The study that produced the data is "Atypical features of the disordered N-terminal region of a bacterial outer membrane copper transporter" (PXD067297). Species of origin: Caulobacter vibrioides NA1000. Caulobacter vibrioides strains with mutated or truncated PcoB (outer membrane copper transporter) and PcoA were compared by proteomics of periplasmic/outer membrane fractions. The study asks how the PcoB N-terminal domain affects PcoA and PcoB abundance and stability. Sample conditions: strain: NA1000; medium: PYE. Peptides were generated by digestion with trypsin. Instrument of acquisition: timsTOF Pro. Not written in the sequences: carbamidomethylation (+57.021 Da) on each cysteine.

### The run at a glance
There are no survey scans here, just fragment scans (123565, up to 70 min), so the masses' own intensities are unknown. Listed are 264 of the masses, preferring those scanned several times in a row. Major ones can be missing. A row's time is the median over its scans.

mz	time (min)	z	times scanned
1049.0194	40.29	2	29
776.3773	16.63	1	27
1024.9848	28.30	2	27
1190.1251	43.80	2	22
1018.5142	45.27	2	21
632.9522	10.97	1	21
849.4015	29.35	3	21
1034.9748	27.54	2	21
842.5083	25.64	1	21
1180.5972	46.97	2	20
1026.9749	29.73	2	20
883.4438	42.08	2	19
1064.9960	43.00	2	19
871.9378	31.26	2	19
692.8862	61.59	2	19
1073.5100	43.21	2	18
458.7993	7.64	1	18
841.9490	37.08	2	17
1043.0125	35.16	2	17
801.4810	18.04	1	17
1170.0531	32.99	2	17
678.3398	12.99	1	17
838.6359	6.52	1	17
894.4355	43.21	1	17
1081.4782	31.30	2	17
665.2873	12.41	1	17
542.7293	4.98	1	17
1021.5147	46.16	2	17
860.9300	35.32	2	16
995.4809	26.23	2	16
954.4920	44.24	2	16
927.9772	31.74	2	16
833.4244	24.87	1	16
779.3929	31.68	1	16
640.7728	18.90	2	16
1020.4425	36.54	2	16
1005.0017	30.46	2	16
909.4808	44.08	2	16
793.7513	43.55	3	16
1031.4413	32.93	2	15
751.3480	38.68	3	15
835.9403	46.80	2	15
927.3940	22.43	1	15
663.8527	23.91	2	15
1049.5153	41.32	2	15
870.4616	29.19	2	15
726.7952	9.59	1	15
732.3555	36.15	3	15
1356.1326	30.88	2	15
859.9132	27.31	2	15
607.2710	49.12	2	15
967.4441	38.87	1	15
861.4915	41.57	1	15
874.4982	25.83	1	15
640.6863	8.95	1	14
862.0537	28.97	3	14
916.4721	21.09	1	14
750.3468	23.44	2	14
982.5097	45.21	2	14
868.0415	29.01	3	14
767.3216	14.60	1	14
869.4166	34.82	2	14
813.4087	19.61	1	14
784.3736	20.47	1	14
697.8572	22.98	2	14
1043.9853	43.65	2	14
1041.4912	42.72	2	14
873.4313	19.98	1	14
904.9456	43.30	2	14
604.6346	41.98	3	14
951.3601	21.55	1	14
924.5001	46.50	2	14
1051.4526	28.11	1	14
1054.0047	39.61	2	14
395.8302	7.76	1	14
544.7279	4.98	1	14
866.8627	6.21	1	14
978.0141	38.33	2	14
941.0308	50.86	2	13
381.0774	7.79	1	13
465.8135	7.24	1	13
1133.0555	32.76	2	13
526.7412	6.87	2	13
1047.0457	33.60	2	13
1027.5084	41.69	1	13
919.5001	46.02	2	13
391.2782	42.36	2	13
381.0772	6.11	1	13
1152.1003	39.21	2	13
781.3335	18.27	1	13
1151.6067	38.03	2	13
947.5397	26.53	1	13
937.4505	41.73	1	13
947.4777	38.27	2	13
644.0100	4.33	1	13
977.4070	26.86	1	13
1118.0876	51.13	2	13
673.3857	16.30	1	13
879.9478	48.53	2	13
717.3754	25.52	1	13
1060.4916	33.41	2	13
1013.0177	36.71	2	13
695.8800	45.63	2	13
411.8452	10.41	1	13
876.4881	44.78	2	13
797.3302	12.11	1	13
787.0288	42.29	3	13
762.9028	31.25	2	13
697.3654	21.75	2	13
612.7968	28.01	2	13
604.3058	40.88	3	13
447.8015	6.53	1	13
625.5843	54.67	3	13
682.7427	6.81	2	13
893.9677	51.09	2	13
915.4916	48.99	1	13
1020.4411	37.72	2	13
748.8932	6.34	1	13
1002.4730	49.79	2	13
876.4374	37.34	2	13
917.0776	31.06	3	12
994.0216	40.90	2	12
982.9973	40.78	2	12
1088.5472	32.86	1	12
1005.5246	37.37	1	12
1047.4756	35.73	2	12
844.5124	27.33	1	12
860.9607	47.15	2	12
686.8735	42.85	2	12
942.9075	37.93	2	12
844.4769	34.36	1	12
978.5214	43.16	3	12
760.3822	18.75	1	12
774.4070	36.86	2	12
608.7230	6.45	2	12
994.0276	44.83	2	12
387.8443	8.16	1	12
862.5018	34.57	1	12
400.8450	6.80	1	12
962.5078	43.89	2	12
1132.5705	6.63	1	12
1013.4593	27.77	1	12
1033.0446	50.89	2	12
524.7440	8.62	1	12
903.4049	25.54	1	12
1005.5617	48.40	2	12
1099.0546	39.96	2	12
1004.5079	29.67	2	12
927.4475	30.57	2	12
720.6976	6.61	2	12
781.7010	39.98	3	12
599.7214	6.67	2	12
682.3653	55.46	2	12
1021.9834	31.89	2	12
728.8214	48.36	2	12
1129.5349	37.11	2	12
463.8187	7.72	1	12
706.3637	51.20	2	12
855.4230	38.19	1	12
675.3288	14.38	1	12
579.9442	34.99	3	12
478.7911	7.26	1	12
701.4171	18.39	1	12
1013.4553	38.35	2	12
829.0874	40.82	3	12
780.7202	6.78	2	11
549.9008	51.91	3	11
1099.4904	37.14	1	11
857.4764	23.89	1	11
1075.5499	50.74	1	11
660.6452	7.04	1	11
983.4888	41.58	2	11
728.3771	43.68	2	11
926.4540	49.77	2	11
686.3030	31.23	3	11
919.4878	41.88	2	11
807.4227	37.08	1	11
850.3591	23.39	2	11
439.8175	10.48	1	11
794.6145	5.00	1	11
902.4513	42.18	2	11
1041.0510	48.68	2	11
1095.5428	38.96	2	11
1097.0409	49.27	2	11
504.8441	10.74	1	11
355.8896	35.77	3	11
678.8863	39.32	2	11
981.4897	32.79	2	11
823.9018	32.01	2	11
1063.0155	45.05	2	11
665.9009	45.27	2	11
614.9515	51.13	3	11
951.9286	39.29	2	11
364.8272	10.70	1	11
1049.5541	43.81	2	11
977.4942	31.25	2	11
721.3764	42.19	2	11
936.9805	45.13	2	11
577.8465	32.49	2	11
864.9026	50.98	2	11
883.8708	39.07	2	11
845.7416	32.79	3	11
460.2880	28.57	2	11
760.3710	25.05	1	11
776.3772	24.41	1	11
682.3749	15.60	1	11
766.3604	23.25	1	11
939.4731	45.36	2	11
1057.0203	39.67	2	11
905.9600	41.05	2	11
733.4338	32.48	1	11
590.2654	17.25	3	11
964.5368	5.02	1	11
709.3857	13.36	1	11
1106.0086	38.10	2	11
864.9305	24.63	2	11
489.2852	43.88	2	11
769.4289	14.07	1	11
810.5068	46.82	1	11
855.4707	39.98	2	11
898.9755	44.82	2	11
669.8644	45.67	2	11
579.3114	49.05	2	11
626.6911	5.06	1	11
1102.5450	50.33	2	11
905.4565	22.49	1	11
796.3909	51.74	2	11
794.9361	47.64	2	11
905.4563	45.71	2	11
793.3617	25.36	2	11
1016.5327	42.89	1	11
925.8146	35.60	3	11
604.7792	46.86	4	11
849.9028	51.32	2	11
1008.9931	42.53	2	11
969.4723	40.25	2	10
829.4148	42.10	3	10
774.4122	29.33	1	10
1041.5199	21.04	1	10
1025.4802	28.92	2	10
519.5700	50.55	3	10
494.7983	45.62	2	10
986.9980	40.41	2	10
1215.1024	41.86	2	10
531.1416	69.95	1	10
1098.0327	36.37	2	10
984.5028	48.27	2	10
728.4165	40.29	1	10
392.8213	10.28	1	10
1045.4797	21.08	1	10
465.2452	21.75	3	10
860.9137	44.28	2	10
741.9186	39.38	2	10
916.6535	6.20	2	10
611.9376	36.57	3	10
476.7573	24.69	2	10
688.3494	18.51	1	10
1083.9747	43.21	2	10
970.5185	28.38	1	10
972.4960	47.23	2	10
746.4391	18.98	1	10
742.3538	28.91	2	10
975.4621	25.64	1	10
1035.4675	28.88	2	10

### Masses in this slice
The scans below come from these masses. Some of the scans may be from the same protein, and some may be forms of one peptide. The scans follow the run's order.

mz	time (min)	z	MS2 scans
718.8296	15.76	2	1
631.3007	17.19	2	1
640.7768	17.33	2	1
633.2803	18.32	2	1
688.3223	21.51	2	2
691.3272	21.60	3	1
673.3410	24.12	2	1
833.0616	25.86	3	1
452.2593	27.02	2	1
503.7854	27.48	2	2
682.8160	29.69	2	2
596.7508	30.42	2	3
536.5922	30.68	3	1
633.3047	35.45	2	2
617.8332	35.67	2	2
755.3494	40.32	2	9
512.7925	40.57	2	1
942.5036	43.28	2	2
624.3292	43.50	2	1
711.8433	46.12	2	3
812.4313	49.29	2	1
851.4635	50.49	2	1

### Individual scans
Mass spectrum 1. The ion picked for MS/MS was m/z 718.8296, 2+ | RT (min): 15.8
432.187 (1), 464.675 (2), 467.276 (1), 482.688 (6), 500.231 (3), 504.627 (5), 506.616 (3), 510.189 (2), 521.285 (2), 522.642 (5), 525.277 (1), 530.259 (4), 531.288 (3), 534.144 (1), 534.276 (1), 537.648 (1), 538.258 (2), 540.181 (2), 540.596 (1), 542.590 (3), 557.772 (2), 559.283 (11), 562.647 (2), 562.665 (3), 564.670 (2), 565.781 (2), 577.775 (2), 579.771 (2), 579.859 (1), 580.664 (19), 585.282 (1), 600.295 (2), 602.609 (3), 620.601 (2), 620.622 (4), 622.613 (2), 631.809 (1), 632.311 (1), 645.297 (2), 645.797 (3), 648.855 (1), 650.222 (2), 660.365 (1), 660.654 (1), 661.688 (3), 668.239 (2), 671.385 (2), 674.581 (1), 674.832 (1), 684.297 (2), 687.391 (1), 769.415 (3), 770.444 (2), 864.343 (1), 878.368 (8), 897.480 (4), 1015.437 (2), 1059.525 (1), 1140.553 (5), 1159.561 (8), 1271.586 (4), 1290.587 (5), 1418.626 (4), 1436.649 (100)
Marked peaks:
y4	540.18
y5 +Q	668.24
y7 +PL	878.37
y8 +H	1015.44
b4	559.28
b6 +PL	769.42
b7 +Q	897.48
b10 2+ +CTM	645.30
y5-H2O	650.22
b9-H2O	1140.55
b10-H2O	1271.59
a4	531.29
precursor	1436.65
b10 2+ 13C	645.80
Interpretation: RHQHPLQCTME [0.99]
Source protein: ATP-dependent Clp protease adapter protein ClpS (clpS, B8GZM8)

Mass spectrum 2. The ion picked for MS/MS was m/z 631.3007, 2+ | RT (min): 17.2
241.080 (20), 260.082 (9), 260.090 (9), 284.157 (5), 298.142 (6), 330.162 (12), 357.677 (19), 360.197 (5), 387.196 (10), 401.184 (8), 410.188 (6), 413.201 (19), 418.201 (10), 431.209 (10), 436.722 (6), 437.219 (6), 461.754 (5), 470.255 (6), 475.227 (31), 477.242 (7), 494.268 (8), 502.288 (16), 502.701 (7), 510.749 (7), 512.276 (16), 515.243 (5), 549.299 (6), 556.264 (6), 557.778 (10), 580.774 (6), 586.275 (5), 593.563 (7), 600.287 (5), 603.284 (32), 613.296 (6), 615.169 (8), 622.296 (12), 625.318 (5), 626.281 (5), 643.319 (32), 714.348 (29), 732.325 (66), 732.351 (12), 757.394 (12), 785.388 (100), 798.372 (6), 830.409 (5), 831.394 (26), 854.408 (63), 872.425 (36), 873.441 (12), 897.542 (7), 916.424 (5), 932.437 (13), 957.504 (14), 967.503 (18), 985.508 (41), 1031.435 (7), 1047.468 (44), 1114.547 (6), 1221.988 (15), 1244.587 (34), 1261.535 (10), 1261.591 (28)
Marked peaks:
y3 +QDR	418.20
y4 +G	475.23
y5 +Q	603.28
y6 +E	732.33
y7 +V	831.39
y8 +T	932.44
y9 +D	1047.47
y10 2+ +L	580.77
b3 +TLD	330.16
b4 +T	431.21
y3-NH3	401.18
y9-H2O 2+	515.24
b4-H2O	413.20
b5-H2O	512.28
precursor-H2O 2+	622.30
precursor	1261.59
Interpretation: TLDTVEQGQDR [0.99]
Source protein: GumN superfamily protein (CCNA_00733, A0A0H3C5F2)

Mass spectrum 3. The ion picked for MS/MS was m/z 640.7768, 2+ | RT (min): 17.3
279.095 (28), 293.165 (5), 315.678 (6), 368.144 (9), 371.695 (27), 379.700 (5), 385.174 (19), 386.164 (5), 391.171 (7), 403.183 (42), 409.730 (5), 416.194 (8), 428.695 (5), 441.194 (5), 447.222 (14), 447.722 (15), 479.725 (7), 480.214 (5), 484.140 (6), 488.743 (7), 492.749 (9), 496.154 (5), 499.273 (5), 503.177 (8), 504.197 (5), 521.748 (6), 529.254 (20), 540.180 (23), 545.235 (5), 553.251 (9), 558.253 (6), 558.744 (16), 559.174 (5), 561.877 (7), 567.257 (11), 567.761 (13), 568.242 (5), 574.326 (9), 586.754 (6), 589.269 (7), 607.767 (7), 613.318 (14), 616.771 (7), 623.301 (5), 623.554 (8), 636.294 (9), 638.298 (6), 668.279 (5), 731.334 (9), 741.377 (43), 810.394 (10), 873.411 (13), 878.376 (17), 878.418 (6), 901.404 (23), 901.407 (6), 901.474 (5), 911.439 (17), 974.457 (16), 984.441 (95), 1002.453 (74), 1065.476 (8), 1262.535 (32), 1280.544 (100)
Against scan 1, this peptide measures about 156.11 Da lighter. Shared peaks include that scan's y4 and y7. Moved by the same mass, divided by the ion's charge: scan 1's b4 to 403.18 (b3 here), b6 to 613.32 (b5 here), b7 to 741.38 (b6 here), b10 2+ to 567.26 (b9 2+ here).
Marked peaks:
y2 +ME	279.10
y4 +CT	540.18
y7 +PLQ	878.38
b3 +HQH	403.18
b5 +PL	613.32
b6 +Q	741.38
b7 +C	901.41
b8 +T	1002.45
b9 2+ +M	567.26
b3-H2O	385.17
b8-H2O	984.44
b9-H2O 2+	558.25
b9-NH3 2+	558.74
a7	873.41
a8	974.46
precursor	1280.54
b9 2+ 13C	567.76
Interpretation: HQHPLQCTME [0.99]
Source protein: ATP-dependent Clp protease adapter protein ClpS (clpS, B8GZM8)

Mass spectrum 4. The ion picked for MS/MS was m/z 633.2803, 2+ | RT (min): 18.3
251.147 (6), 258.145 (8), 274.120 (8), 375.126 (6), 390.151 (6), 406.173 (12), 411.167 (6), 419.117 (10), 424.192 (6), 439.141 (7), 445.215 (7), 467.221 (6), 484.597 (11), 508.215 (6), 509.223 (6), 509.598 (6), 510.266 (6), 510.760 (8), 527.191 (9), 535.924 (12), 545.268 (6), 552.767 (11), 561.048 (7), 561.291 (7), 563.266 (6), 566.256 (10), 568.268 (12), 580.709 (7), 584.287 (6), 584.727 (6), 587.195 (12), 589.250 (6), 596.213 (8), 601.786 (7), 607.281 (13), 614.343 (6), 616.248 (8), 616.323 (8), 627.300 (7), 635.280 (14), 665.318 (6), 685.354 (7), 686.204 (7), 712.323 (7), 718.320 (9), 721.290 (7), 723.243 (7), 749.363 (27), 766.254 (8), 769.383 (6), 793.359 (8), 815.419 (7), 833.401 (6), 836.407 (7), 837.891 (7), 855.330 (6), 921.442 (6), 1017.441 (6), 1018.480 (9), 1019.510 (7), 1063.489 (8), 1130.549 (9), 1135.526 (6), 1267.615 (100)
Marked peaks:
y4	508.22
y5 +V	607.28
y7 +AA	749.36
y10 +ADQ	1063.49
b3 +MAA	274.12
y7-CH4SO	685.35
Interpretation: MAADQAAVDAM(+15.99)R [0.75]
Source protein: Fructose-1,6-bisphosphatase (glpX, A0A0H3C840), if the peptide is right

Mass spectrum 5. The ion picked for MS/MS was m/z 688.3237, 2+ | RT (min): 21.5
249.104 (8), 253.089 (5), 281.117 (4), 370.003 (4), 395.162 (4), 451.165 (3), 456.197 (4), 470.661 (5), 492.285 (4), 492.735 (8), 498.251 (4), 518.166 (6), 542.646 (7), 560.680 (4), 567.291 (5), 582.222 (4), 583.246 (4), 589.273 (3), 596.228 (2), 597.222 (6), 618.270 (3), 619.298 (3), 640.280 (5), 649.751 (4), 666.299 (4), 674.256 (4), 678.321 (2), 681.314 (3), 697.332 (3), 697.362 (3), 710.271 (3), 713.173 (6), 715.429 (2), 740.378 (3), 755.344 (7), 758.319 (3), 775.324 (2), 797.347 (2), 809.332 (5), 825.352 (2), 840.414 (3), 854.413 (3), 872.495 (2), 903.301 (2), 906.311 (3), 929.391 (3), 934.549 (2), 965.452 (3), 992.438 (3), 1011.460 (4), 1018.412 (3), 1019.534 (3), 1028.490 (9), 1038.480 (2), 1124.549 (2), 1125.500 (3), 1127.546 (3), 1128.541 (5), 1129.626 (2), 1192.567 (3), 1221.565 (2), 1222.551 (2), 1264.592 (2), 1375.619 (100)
Marked peaks:
y2 +TE	249.10
y7	678.32
b9	755.34
b11 +SS	929.39
b12 +V	1028.49
b13 +V	1127.55
b7-NH3	582.22
b10-NH3	825.35
b12-NH3	1011.46
Interpretation: QGGQGNGVGSSVVTE [0.45]
Source protein: ATP-dependent Clp protease adapter protein ClpS (clpS, B8GZM8), if the peptide is right

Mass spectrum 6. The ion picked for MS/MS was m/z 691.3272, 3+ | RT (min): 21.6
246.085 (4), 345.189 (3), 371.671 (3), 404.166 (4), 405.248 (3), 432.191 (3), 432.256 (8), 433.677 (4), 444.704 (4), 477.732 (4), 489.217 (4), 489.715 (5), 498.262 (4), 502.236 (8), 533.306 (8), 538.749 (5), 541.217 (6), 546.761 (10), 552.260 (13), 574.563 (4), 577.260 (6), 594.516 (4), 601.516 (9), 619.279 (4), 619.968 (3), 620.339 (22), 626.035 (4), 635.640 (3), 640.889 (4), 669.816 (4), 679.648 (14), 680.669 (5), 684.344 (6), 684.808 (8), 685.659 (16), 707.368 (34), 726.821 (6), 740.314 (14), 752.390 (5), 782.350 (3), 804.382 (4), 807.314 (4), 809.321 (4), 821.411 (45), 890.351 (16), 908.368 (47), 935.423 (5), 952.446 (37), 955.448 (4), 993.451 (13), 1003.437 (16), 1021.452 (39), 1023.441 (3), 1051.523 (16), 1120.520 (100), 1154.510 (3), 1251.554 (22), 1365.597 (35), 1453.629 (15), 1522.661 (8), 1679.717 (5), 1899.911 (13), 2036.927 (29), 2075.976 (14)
Marked peaks:
y4	432.26
y5 +T	533.31
y6 +S	620.34
y7 +S	707.37
y8 +N	821.41
y9 +M	952.45
y10 +V	1051.52
y14 2+	752.39
y17 +CVH	1899.91
b7	807.31
b7 2+	404.17
b8 +T	908.37
b9 +L	1021.45
b10 +V	1120.52
b11 +M	1251.55
b12 +N	1365.60
b13 2+ +S	726.82
y7-H2O 2+	345.19
y8-NH3	804.38
y9-NH3	935.42
b8-H2O	890.35
b9-H2O	1003.44
b14-NH3	1522.66
b16-H2O	1679.72
a9	993.45
precursor-NH3 3+	685.66
VMNS internal	432.19
Interpretation: DGCVHTHTLVMNSSTGTVR [0.99]
Source protein: Fructose-1,6-bisphosphatase (glpX, A0A0H3C840)

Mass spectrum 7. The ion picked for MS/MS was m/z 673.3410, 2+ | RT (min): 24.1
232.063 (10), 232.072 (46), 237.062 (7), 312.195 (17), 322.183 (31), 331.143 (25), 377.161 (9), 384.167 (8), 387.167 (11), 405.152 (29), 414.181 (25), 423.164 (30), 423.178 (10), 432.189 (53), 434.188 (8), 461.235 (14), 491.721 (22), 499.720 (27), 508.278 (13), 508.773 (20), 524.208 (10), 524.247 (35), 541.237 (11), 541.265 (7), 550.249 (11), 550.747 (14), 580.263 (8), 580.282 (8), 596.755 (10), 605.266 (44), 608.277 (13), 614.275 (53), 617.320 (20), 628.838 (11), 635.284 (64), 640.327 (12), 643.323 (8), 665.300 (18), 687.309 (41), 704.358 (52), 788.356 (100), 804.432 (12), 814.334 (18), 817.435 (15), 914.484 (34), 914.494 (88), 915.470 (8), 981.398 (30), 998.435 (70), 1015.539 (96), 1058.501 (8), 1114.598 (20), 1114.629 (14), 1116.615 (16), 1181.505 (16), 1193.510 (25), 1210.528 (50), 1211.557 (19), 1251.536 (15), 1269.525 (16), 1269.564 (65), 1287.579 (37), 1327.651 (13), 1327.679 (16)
Marked peaks:
y4	461.24
y6 +GV	617.32
y7 +S	704.36
y8 +I	817.44
y9 +P	914.49
y10 +T	1015.54
y10 2+	508.28
y11 +V	1114.60
b2 +AC	232.07
b3 +V	331.14
b4 +T	432.19
b4-H2O	414.18
Interpretation: ACVTPISGVGEQK [0.99]
Source protein: Membrane-bound aldehyde dehydrogenase iron-sulfur protein (CCNA_02353, A0A0H3CAF9)

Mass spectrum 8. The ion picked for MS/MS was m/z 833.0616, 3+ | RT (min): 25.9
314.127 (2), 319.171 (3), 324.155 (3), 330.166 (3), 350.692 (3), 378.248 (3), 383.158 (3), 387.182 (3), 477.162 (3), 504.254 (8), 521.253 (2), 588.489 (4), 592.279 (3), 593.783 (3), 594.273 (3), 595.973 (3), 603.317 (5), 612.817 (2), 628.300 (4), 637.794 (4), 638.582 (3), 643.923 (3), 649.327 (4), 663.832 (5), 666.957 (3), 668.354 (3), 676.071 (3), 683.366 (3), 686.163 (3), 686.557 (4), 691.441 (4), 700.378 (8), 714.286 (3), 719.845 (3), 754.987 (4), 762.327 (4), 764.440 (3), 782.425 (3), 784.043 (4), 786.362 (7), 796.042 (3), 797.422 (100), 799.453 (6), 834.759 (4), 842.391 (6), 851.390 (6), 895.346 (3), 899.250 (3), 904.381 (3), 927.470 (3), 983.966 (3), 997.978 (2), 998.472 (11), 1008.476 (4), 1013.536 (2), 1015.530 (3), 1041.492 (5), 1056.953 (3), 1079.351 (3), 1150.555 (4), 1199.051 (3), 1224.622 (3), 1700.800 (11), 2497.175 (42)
Marked peaks:
y3 +SGR	319.17
y5 +GQ	504.25
y6 +V	603.32
y7 +P	700.38
y7 2+	350.69
y8 +P	797.42
y10 +DE	1041.49
y10 2+	521.25
b4	387.18
b7 +PAK	683.37
b8 +V	782.43
b12	1224.62
b12 2+	612.82
b15 2+ +TMD	786.36
b16 +E	1700.80
y12-H2O 2+	628.30
y19-H2O 2+	998.47
b8-H2O	764.44
b14-H2O 2+	719.85
b16-NH3 2+	842.39
precursor	2497.18
EPP internal	324.16
VET internal	330.17
TMDE internal	477.16
Interpretation: LSGEPAKVETPDTMDEPPVGQSGR [0.90]
Source protein: Uncharacterized protein (CCNA_03901, A0A0H3ICZ4)

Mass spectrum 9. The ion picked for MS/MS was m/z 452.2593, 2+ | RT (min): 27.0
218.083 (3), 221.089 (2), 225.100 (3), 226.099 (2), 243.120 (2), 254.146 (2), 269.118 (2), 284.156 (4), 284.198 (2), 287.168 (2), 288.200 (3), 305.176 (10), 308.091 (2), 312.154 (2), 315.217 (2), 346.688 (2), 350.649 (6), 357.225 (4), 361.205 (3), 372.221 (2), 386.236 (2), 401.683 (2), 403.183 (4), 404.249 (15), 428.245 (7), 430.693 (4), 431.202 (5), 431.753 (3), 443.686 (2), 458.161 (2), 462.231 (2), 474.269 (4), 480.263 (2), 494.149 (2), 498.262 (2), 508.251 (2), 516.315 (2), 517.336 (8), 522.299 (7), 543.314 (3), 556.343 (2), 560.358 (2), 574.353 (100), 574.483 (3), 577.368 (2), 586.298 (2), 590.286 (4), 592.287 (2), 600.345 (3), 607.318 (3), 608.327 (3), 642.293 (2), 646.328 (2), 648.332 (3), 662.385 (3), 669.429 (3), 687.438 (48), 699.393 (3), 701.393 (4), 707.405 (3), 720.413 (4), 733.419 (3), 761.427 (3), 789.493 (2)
Marked peaks:
y4	404.25
y5 +L	517.34
y6 +G	574.35
y7 +L	687.44
y3-H2O	287.17
y4-H2O	386.24
y6-H2O	556.34
y7-H2O	669.43
b3-H2O	312.15
LGL internal	284.20
Interpretation: DTLGLVGTK [0.98]
Source protein: Membrane-bound aldehyde dehydrogenase iron-sulfur protein (CCNA_02353, A0A0H3CAF9)

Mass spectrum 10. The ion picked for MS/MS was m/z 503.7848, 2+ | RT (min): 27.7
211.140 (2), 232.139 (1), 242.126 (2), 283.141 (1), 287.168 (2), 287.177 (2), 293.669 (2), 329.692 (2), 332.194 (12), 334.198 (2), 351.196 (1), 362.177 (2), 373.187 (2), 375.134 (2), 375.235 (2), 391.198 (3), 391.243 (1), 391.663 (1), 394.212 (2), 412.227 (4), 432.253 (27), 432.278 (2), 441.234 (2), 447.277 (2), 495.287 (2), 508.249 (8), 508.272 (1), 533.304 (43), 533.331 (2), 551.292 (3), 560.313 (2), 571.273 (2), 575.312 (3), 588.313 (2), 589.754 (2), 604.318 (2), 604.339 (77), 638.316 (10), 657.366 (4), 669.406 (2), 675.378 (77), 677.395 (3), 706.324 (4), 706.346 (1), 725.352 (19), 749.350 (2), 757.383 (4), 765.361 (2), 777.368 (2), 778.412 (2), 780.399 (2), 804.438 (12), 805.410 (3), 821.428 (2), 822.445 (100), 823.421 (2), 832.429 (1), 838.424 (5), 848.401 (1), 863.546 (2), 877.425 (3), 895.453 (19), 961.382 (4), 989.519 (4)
Marked peaks:
y3 +VTR	375.24
y4 +G	432.25
y5 +T	533.30
y6 +A	604.34
y7 +A	675.38
y8 +F	822.45
b3 +AIF	332.19
b6 +AAT	575.31
y6-H2O 2+	293.67
y7-H2O	657.37
y8-H2O	804.44
y8-NH3	805.41
FAAT internal	391.20
Interpretation: AIFAATGVTR [0.99]
Source protein: Fructose-1,6-bisphosphatase (glpX, A0A0H3C840)

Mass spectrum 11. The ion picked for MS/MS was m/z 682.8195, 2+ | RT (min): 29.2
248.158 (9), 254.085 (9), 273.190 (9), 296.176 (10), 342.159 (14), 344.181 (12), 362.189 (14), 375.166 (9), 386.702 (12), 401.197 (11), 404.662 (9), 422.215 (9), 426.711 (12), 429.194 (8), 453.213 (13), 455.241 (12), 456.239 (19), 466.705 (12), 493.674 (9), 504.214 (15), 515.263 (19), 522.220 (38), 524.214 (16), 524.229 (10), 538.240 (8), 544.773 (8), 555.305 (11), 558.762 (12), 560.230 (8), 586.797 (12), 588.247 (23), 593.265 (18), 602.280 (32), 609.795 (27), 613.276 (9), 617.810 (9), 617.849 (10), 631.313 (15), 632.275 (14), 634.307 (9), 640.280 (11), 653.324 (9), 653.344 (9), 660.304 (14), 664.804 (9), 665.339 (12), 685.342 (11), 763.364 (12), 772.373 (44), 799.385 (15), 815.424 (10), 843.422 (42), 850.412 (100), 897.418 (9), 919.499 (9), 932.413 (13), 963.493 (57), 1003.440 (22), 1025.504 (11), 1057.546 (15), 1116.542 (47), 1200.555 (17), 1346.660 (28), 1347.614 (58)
Marked peaks:
y3 +LTE	362.19
y4 +C	522.22
y5 +A	593.27
y7 +GL	763.36
b6	602.28
b8 +GL	772.37
b8 2+	386.70
b9 +A	843.42
b9 2+	422.22
b10 +C	1003.44
b11 +L	1116.54
b11 2+	558.76
y3-H2O	344.18
y4-H2O	504.21
b12-NH3	1200.56
a9	815.42
Interpretation: KTDDAAGLACLTE [0.65]
Source protein: GumN superfamily protein (CCNA_00733, A0A0H3C5F2), if the peptide is right

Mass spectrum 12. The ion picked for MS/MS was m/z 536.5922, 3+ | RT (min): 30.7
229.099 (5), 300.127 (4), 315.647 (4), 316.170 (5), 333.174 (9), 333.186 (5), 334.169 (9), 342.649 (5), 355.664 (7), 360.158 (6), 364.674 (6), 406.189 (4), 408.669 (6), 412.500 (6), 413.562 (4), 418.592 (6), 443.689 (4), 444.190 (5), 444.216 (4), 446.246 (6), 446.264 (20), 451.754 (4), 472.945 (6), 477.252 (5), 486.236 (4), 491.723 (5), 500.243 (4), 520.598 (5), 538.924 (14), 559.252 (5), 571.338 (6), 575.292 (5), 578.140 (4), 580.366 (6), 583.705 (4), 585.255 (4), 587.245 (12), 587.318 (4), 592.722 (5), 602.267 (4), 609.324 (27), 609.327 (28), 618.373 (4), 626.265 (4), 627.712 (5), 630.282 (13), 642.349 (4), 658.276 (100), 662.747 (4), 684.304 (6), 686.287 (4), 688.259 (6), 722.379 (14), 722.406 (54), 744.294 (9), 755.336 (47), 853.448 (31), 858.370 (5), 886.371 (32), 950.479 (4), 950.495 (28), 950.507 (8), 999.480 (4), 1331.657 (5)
Marked peaks:
y3 +GEK	333.17
y4 +I	446.26
y5 +Y	609.32
y6 +L	722.41
y7 +M	853.45
y8 +P	950.51
b5	587.25
b6 +A	658.28
b7 +P	755.34
b8 +M	886.37
b8 2+	443.69
b9-NH3 2+	491.72
a6	630.28
PM internal	229.10
Interpretation: GERDEAPMLYIGEK [0.99]
Source protein: Fructose-1,6-bisphosphatase (glpX, A0A0H3C840)

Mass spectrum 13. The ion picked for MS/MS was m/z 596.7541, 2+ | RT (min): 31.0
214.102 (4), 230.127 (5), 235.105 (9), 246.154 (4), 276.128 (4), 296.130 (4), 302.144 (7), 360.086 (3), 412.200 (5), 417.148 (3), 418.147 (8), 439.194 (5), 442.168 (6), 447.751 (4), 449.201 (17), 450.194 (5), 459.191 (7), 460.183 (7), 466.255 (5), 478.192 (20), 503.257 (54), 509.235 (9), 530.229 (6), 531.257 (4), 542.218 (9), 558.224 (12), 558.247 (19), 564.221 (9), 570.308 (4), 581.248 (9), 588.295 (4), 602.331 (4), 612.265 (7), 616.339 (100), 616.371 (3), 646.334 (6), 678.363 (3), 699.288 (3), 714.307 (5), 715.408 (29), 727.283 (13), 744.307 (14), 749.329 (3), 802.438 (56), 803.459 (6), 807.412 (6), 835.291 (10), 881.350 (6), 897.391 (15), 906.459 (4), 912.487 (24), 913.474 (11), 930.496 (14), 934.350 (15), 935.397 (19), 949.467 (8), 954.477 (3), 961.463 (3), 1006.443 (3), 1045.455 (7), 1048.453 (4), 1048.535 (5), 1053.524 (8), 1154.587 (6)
Marked peaks:
y4	449.20
y5 +Y	612.27
y6 +H	749.33
y8 +AD	935.40
y9 +A	1006.44
b5	581.25
b6 +Y	744.31
b9 +PGF	1045.46
y8-H2O 2+	459.19
a2	230.13
Interpretation: WAADHYPGFE [0.90]
Source protein: Integral membrane protein (CCNA_00516, A0A0H3C5M9)

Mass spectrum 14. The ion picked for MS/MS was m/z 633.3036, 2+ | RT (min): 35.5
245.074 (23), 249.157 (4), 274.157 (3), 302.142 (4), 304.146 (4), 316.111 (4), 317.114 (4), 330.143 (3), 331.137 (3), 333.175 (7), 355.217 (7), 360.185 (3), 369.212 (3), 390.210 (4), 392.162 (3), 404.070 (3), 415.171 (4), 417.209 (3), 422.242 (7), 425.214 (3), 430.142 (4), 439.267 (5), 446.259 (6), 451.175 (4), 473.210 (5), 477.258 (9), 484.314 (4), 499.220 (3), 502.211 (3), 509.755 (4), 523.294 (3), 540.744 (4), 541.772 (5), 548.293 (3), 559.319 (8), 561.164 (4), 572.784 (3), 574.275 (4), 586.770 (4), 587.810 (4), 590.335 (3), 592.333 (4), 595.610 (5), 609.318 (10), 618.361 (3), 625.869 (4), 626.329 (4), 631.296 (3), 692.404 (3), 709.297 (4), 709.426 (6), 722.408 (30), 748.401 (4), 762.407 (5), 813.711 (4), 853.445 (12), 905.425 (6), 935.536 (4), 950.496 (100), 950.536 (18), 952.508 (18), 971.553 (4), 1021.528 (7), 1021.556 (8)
Compared with scan 12, the neutral mass is about 342.16 Da lighter. The peaks in common include scan 12's y3, y4, y5, y6, y7 and y8. Shifted by that mass: that scan's b6 to 316.11 (b3 here).
Marked peaks:
y3 +GEK	333.18
y4 +I	446.26
y5 +Y	609.32
y6 +L	722.41
y7 +M	853.45
y8 +P	950.50
y9 +A	1021.53
b2 +DE	245.07
b3 +A	316.11
Interpretation: DEAPMLYIGEK [0.99]
Source protein: Fructose-1,6-bisphosphatase (glpX, A0A0H3C840)

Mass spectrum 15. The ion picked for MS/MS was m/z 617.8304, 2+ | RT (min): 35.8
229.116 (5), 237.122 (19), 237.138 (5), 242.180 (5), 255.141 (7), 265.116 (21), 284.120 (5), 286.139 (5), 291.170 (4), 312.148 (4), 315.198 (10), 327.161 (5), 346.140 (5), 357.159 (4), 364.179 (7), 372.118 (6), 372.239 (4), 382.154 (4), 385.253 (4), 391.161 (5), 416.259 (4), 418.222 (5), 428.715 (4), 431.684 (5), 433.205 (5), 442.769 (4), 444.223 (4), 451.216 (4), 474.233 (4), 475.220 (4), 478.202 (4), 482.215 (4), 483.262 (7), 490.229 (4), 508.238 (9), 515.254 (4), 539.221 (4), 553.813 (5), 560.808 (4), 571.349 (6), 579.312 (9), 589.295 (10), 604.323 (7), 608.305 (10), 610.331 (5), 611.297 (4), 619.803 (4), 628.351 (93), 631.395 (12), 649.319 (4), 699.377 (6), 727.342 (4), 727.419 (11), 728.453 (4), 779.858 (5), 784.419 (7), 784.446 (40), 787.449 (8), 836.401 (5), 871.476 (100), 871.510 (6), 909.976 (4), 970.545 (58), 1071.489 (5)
Marked peaks:
y5	628.35
y6 +V	727.42
y7 +G	784.45
y8 +S	871.48
y9 +V	970.55
b2 +TY	265.12
b3 +V	364.18
b4 +S	451.22
b5 +G	508.24
b4-H2O	433.21
b5-H2O	490.23
b6-H2O	589.30
a2	237.12
Interpretation: TYVSGVPVWAR [0.99]
Source protein: Uncharacterized protein (CCNA_03901, A0A0H3ICZ4)

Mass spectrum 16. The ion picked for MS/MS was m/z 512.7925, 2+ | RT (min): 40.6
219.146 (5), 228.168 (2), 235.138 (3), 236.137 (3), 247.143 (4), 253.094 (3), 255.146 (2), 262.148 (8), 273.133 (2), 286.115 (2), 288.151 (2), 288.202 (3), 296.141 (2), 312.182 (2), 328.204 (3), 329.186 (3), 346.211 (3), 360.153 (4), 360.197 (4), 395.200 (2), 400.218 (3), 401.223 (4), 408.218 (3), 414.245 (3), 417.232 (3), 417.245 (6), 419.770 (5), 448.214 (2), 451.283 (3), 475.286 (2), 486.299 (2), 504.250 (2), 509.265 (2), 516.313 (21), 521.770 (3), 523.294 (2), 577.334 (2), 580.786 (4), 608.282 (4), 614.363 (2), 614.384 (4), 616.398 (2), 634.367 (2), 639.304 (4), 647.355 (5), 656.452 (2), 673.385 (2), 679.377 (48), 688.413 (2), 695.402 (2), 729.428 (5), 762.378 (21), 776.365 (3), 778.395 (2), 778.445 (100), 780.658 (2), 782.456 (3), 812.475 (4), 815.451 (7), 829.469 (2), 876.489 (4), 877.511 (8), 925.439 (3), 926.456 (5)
Marked peaks:
y3 +LER	417.25
y4 +V	516.31
y5 +Y	679.38
y6 +V	778.45
y7 +V	877.51
b2 +FV	247.14
b3 +V	346.21
y3-NH3	400.22
b3-H2O	328.20
a2	219.15
Interpretation: FVVYVLER [0.99]
Source protein: ATP-dependent Clp protease adapter protein ClpS (clpS, B8GZM8)

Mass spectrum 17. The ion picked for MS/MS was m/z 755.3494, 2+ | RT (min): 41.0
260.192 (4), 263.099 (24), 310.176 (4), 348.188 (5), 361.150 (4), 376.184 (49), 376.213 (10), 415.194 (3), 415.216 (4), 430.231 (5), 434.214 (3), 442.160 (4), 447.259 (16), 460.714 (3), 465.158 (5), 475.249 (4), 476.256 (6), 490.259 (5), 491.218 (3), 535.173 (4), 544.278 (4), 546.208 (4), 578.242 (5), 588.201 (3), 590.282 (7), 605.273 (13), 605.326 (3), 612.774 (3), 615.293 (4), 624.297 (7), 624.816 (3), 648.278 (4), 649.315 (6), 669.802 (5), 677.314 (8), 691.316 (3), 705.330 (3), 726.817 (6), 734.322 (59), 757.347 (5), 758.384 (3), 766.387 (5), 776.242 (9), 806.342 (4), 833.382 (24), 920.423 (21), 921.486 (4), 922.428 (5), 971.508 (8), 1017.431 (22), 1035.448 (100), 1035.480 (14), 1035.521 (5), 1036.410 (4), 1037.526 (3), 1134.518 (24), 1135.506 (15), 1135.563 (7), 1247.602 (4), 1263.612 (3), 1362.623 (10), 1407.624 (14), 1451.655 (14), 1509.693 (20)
Marked peaks:
y2 +LK	260.19
y4 +DD	490.26
y5 +D	605.27
y6 +E	734.32
y7 +V	833.38
y8 +S	920.42
y8 2+	460.71
y9 +D	1035.45
y10 +V	1134.52
y11 +L	1247.60
y11 2+	624.30
y12 +D	1362.62
b2 +FD	263.10
b3 +L	376.18
b4 +V	475.25
b5 +D	590.28
b6 +S	677.31
y9-H2O	1017.43
y11-H2O 2+	615.29
b7-H2O	758.38
a3	348.19
a4	447.26
a6	649.32
precursor	1509.69
LVDS internal	415.22
Interpretation: FDLVDSVEDDDLK [0.99]
Source protein: HesB protein family (CCNA_02088, A0A0H3C9R3)

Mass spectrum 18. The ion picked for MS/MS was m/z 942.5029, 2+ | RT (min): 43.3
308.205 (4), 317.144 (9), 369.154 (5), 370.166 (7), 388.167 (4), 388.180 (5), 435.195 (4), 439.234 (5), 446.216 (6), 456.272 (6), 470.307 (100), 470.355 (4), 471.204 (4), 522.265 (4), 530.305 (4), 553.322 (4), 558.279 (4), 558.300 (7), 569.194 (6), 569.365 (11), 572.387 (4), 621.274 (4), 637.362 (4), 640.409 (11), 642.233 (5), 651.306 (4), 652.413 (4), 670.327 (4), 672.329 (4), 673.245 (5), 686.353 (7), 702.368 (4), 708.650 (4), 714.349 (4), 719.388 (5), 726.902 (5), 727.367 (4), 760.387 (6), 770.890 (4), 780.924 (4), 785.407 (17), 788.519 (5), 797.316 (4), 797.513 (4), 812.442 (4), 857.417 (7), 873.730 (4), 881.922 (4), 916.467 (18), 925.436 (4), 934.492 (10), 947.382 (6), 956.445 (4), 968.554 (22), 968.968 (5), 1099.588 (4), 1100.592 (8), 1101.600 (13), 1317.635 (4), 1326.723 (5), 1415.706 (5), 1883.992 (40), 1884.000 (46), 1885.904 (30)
Marked peaks:
y4	470.31
y6 +AV	640.41
y9 2+ +DGV	456.27
y10 +G	968.55
y11 +M	1099.59
y13 +QV	1326.72
b3 +SQT	317.14
b4 +A	388.18
b6 +GL	558.28
b7 +Q	686.35
b8 +V	785.41
b9 +M	916.47
b4-H2O	370.17
b10-NH3	956.45
precursor	1883.99
Interpretation: SQTAGLQVMGDGVAVPVVR [0.99]
Source protein: DNA (cytosine-5-)-methyltransferase (CCNA_03741, A0A0H3CFS9)

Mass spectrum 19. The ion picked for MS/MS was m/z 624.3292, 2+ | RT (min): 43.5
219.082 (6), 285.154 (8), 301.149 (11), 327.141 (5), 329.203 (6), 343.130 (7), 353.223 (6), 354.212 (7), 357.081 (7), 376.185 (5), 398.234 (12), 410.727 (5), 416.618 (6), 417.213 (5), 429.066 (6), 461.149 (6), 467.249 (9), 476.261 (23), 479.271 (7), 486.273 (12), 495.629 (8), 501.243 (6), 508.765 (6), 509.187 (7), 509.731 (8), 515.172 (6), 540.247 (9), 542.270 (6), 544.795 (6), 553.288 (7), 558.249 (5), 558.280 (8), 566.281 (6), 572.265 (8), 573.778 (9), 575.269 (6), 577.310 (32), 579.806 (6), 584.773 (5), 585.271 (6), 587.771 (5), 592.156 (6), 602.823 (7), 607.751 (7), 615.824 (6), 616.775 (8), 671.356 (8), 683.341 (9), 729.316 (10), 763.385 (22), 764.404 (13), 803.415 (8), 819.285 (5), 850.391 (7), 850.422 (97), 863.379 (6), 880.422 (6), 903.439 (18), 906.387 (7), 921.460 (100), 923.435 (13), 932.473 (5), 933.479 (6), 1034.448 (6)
Marked peaks:
y4	476.26
y5 +T	577.31
y6 +W	763.39
y7 +S	850.42
y8 +A	921.46
y10 2+ +AI	553.29
b5	398.23
b7 +SW	671.36
b9 +TM	903.44
y9-H2O 2+	508.77
y11-H2O 2+	579.81
precursor-NH3 2+	615.82
Interpretation: AAAIASWTMLGR [0.99]
Source protein: Fructose-1,6-bisphosphatase (glpX, A0A0H3C840)

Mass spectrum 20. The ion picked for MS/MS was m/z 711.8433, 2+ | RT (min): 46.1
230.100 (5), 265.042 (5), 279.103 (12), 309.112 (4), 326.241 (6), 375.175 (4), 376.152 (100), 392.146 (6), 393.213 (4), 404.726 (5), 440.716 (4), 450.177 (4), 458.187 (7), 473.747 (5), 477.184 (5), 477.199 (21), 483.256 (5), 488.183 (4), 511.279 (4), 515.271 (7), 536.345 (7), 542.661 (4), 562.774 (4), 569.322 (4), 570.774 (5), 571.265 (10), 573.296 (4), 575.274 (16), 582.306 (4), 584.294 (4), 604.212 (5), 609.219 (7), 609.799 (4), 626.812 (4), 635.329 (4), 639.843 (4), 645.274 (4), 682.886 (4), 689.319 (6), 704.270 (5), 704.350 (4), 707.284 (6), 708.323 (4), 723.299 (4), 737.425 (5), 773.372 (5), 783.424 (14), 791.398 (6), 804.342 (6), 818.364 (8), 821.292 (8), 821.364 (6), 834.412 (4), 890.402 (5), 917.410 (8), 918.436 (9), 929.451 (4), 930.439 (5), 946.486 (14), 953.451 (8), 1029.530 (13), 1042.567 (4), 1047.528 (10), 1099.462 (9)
Marked peaks:
y2 +ME	279.10
y3 +P	376.15
y4 +T	477.20
b3 +VLI	326.24
b7	783.42
b8 +Y	946.49
b9 +T	1047.53
b5-NH3	536.35
b8-NH3	929.45
b9-H2O	1029.53
LNDD internal	458.19
Interpretation: VLILNDDYTPME [0.85]
Source protein: ATP-dependent Clp protease adapter protein ClpS (clpS, B8GZM8)

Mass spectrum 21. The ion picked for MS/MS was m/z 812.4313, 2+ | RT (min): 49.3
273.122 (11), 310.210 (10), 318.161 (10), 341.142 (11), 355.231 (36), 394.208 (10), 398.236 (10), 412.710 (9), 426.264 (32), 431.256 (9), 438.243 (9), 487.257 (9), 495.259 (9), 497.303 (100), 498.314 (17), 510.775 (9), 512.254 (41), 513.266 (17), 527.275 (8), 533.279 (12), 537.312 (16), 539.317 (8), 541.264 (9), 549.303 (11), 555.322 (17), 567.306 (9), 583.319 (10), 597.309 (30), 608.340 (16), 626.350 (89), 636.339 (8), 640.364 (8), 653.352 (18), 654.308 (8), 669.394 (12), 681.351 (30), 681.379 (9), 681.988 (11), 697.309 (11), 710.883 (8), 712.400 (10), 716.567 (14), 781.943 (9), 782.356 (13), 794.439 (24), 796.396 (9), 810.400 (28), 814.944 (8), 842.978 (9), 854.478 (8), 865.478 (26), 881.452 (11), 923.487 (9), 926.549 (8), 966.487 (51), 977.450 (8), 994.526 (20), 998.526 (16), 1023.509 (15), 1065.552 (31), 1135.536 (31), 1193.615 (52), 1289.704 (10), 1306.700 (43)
Marked peaks:
y3 +LAD	318.16
y4 +I	431.26
y10	998.53
b4	355.23
b5 +A	426.26
b6 +A	497.30
b7 +E	626.35
b11	966.49
b12 +V	1065.55
b13 +Q	1193.62
b14 +I	1306.70
y6-H2O	640.36
y7-NH3	712.40
b7-H2O	608.34
Interpretation: AVLAAAEPGDAVQILAD [0.99]
Source protein: L,D-transpeptidase LdtX (ldtX, A0A0H3CG77)

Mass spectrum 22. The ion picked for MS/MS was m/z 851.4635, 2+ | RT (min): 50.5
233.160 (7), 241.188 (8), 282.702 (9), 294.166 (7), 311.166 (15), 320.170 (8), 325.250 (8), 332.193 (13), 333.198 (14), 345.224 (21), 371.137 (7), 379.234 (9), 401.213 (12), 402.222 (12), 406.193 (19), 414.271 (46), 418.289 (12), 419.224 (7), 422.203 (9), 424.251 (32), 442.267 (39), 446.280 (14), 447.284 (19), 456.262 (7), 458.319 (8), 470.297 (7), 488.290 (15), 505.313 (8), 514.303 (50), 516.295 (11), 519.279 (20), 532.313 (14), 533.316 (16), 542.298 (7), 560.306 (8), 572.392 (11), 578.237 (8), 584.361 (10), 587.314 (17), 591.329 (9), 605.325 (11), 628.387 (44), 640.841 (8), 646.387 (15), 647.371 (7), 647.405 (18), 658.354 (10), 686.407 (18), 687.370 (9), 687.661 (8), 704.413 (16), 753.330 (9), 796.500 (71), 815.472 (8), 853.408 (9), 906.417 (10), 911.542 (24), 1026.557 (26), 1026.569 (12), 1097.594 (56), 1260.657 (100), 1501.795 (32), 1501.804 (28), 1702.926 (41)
Marked peaks:
y3 +LGR	345.22
y7	796.50
y8 +D	911.54
y8 2+	456.26
y9 +D	1026.56
y10 +A	1097.59
y11 +Y	1260.66
y12 2+ +L	687.37
y14 +AG	1501.80
b5	442.27
b6 +Y	605.33
b9 +ADD	906.42
b4-H2O	311.17
b5-H2O	424.25
b6-H2O	587.31
b7-H2O	658.35
a5	414.27
Interpretation: SLAGLYADDPQLLLGR [0.99]
Source protein: Integral membrane protein (CCNA_00516, A0A0H3C5M9)

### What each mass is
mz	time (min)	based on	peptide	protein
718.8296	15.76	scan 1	RHQHPLQCTME	clpS
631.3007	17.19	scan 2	TLDTVEQGQDR	GumN superfamily protein (A0A0H3C5F2)
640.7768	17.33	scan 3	HQHPLQCTME	clpS
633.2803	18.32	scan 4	MAADQAAVDAM(+15.99)R (uncertain)	glpX, if the peptide is right
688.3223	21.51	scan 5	QGGQGNGVGSSVVTE (only a guess)	clpS, if the peptide is right
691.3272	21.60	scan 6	DGCVHTHTLVMNSSTGTVR	glpX
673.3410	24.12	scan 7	ACVTPISGVGEQK	Membrane-bound aldehyde dehydrogenase iron-sulfur protein (A0A0H3CAF9)
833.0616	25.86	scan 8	LSGEPAKVETPDTMDEPPVGQSGR	Uncharacterized protein (A0A0H3ICZ4)
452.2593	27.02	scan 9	DTLGLVGTK	Membrane-bound aldehyde dehydrogenase iron-sulfur protein (A0A0H3CAF9)
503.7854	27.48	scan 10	AIFAATGVTR	glpX
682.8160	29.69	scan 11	KTDDAAGLACLTE (uncertain)	GumN superfamily protein (A0A0H3C5F2), if the peptide is right
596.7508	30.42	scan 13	WAADHYPGFE	Integral membrane protein (A0A0H3C5M9)
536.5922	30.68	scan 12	GERDEAPMLYIGEK	glpX
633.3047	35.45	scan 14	DEAPMLYIGEK	glpX
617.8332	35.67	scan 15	TYVSGVPVWAR	Uncharacterized protein (A0A0H3ICZ4)
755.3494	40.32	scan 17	FDLVDSVEDDDLK	HesB protein family (A0A0H3C9R3)
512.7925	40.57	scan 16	FVVYVLER	clpS
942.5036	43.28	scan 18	SQTAGLQVMGDGVAVPVVR	DNA (cytosine-5-)-methyltransferase (A0A0H3CFS9)
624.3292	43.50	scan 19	AAAIASWTMLGR	glpX
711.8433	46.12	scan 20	VLILNDDYTPME	clpS
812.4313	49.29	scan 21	AVLAAAEPGDAVQILAD	ldtX
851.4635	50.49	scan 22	SLAGLYADDPQLLLGR	Integral membrane protein (A0A0H3C5M9)

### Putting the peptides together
- Scans 1, 3, 16 and 20: 4 peptides of ATP-dependent Clp protease adapter protein ClpS (clpS, B8GZM8). These scans cover residues 33-52 and 97-107 of its 109 residues. Scan 5 may belong here too.
- Scans 6, 10, 12, 14 and 19: 5 peptides of Fructose-1,6-bisphosphatase (glpX, A0A0H3C840). These scans cover residues 20-31, 63-76, 271-280 and 291-309 of its 317 residues. Scan 4 may belong here too.
- Scans 7 and 9: 2 peptides of Membrane-bound aldehyde dehydrogenase iron-sulfur protein (CCNA_02353, A0A0H3CAF9). These scans cover residues 28-36 and 58-70 of its 154 residues.
- Scans 8 and 15: 2 peptides of Uncharacterized protein (CCNA_03901, A0A0H3ICZ4). These scans cover residues 11-21 and 81-104 of its 107 residues.
- Scans 13 and 22: 2 peptides of Integral membrane protein (CCNA_00516, A0A0H3C5M9). These scans cover residues 118-133 and 188-197 of its 249 residues.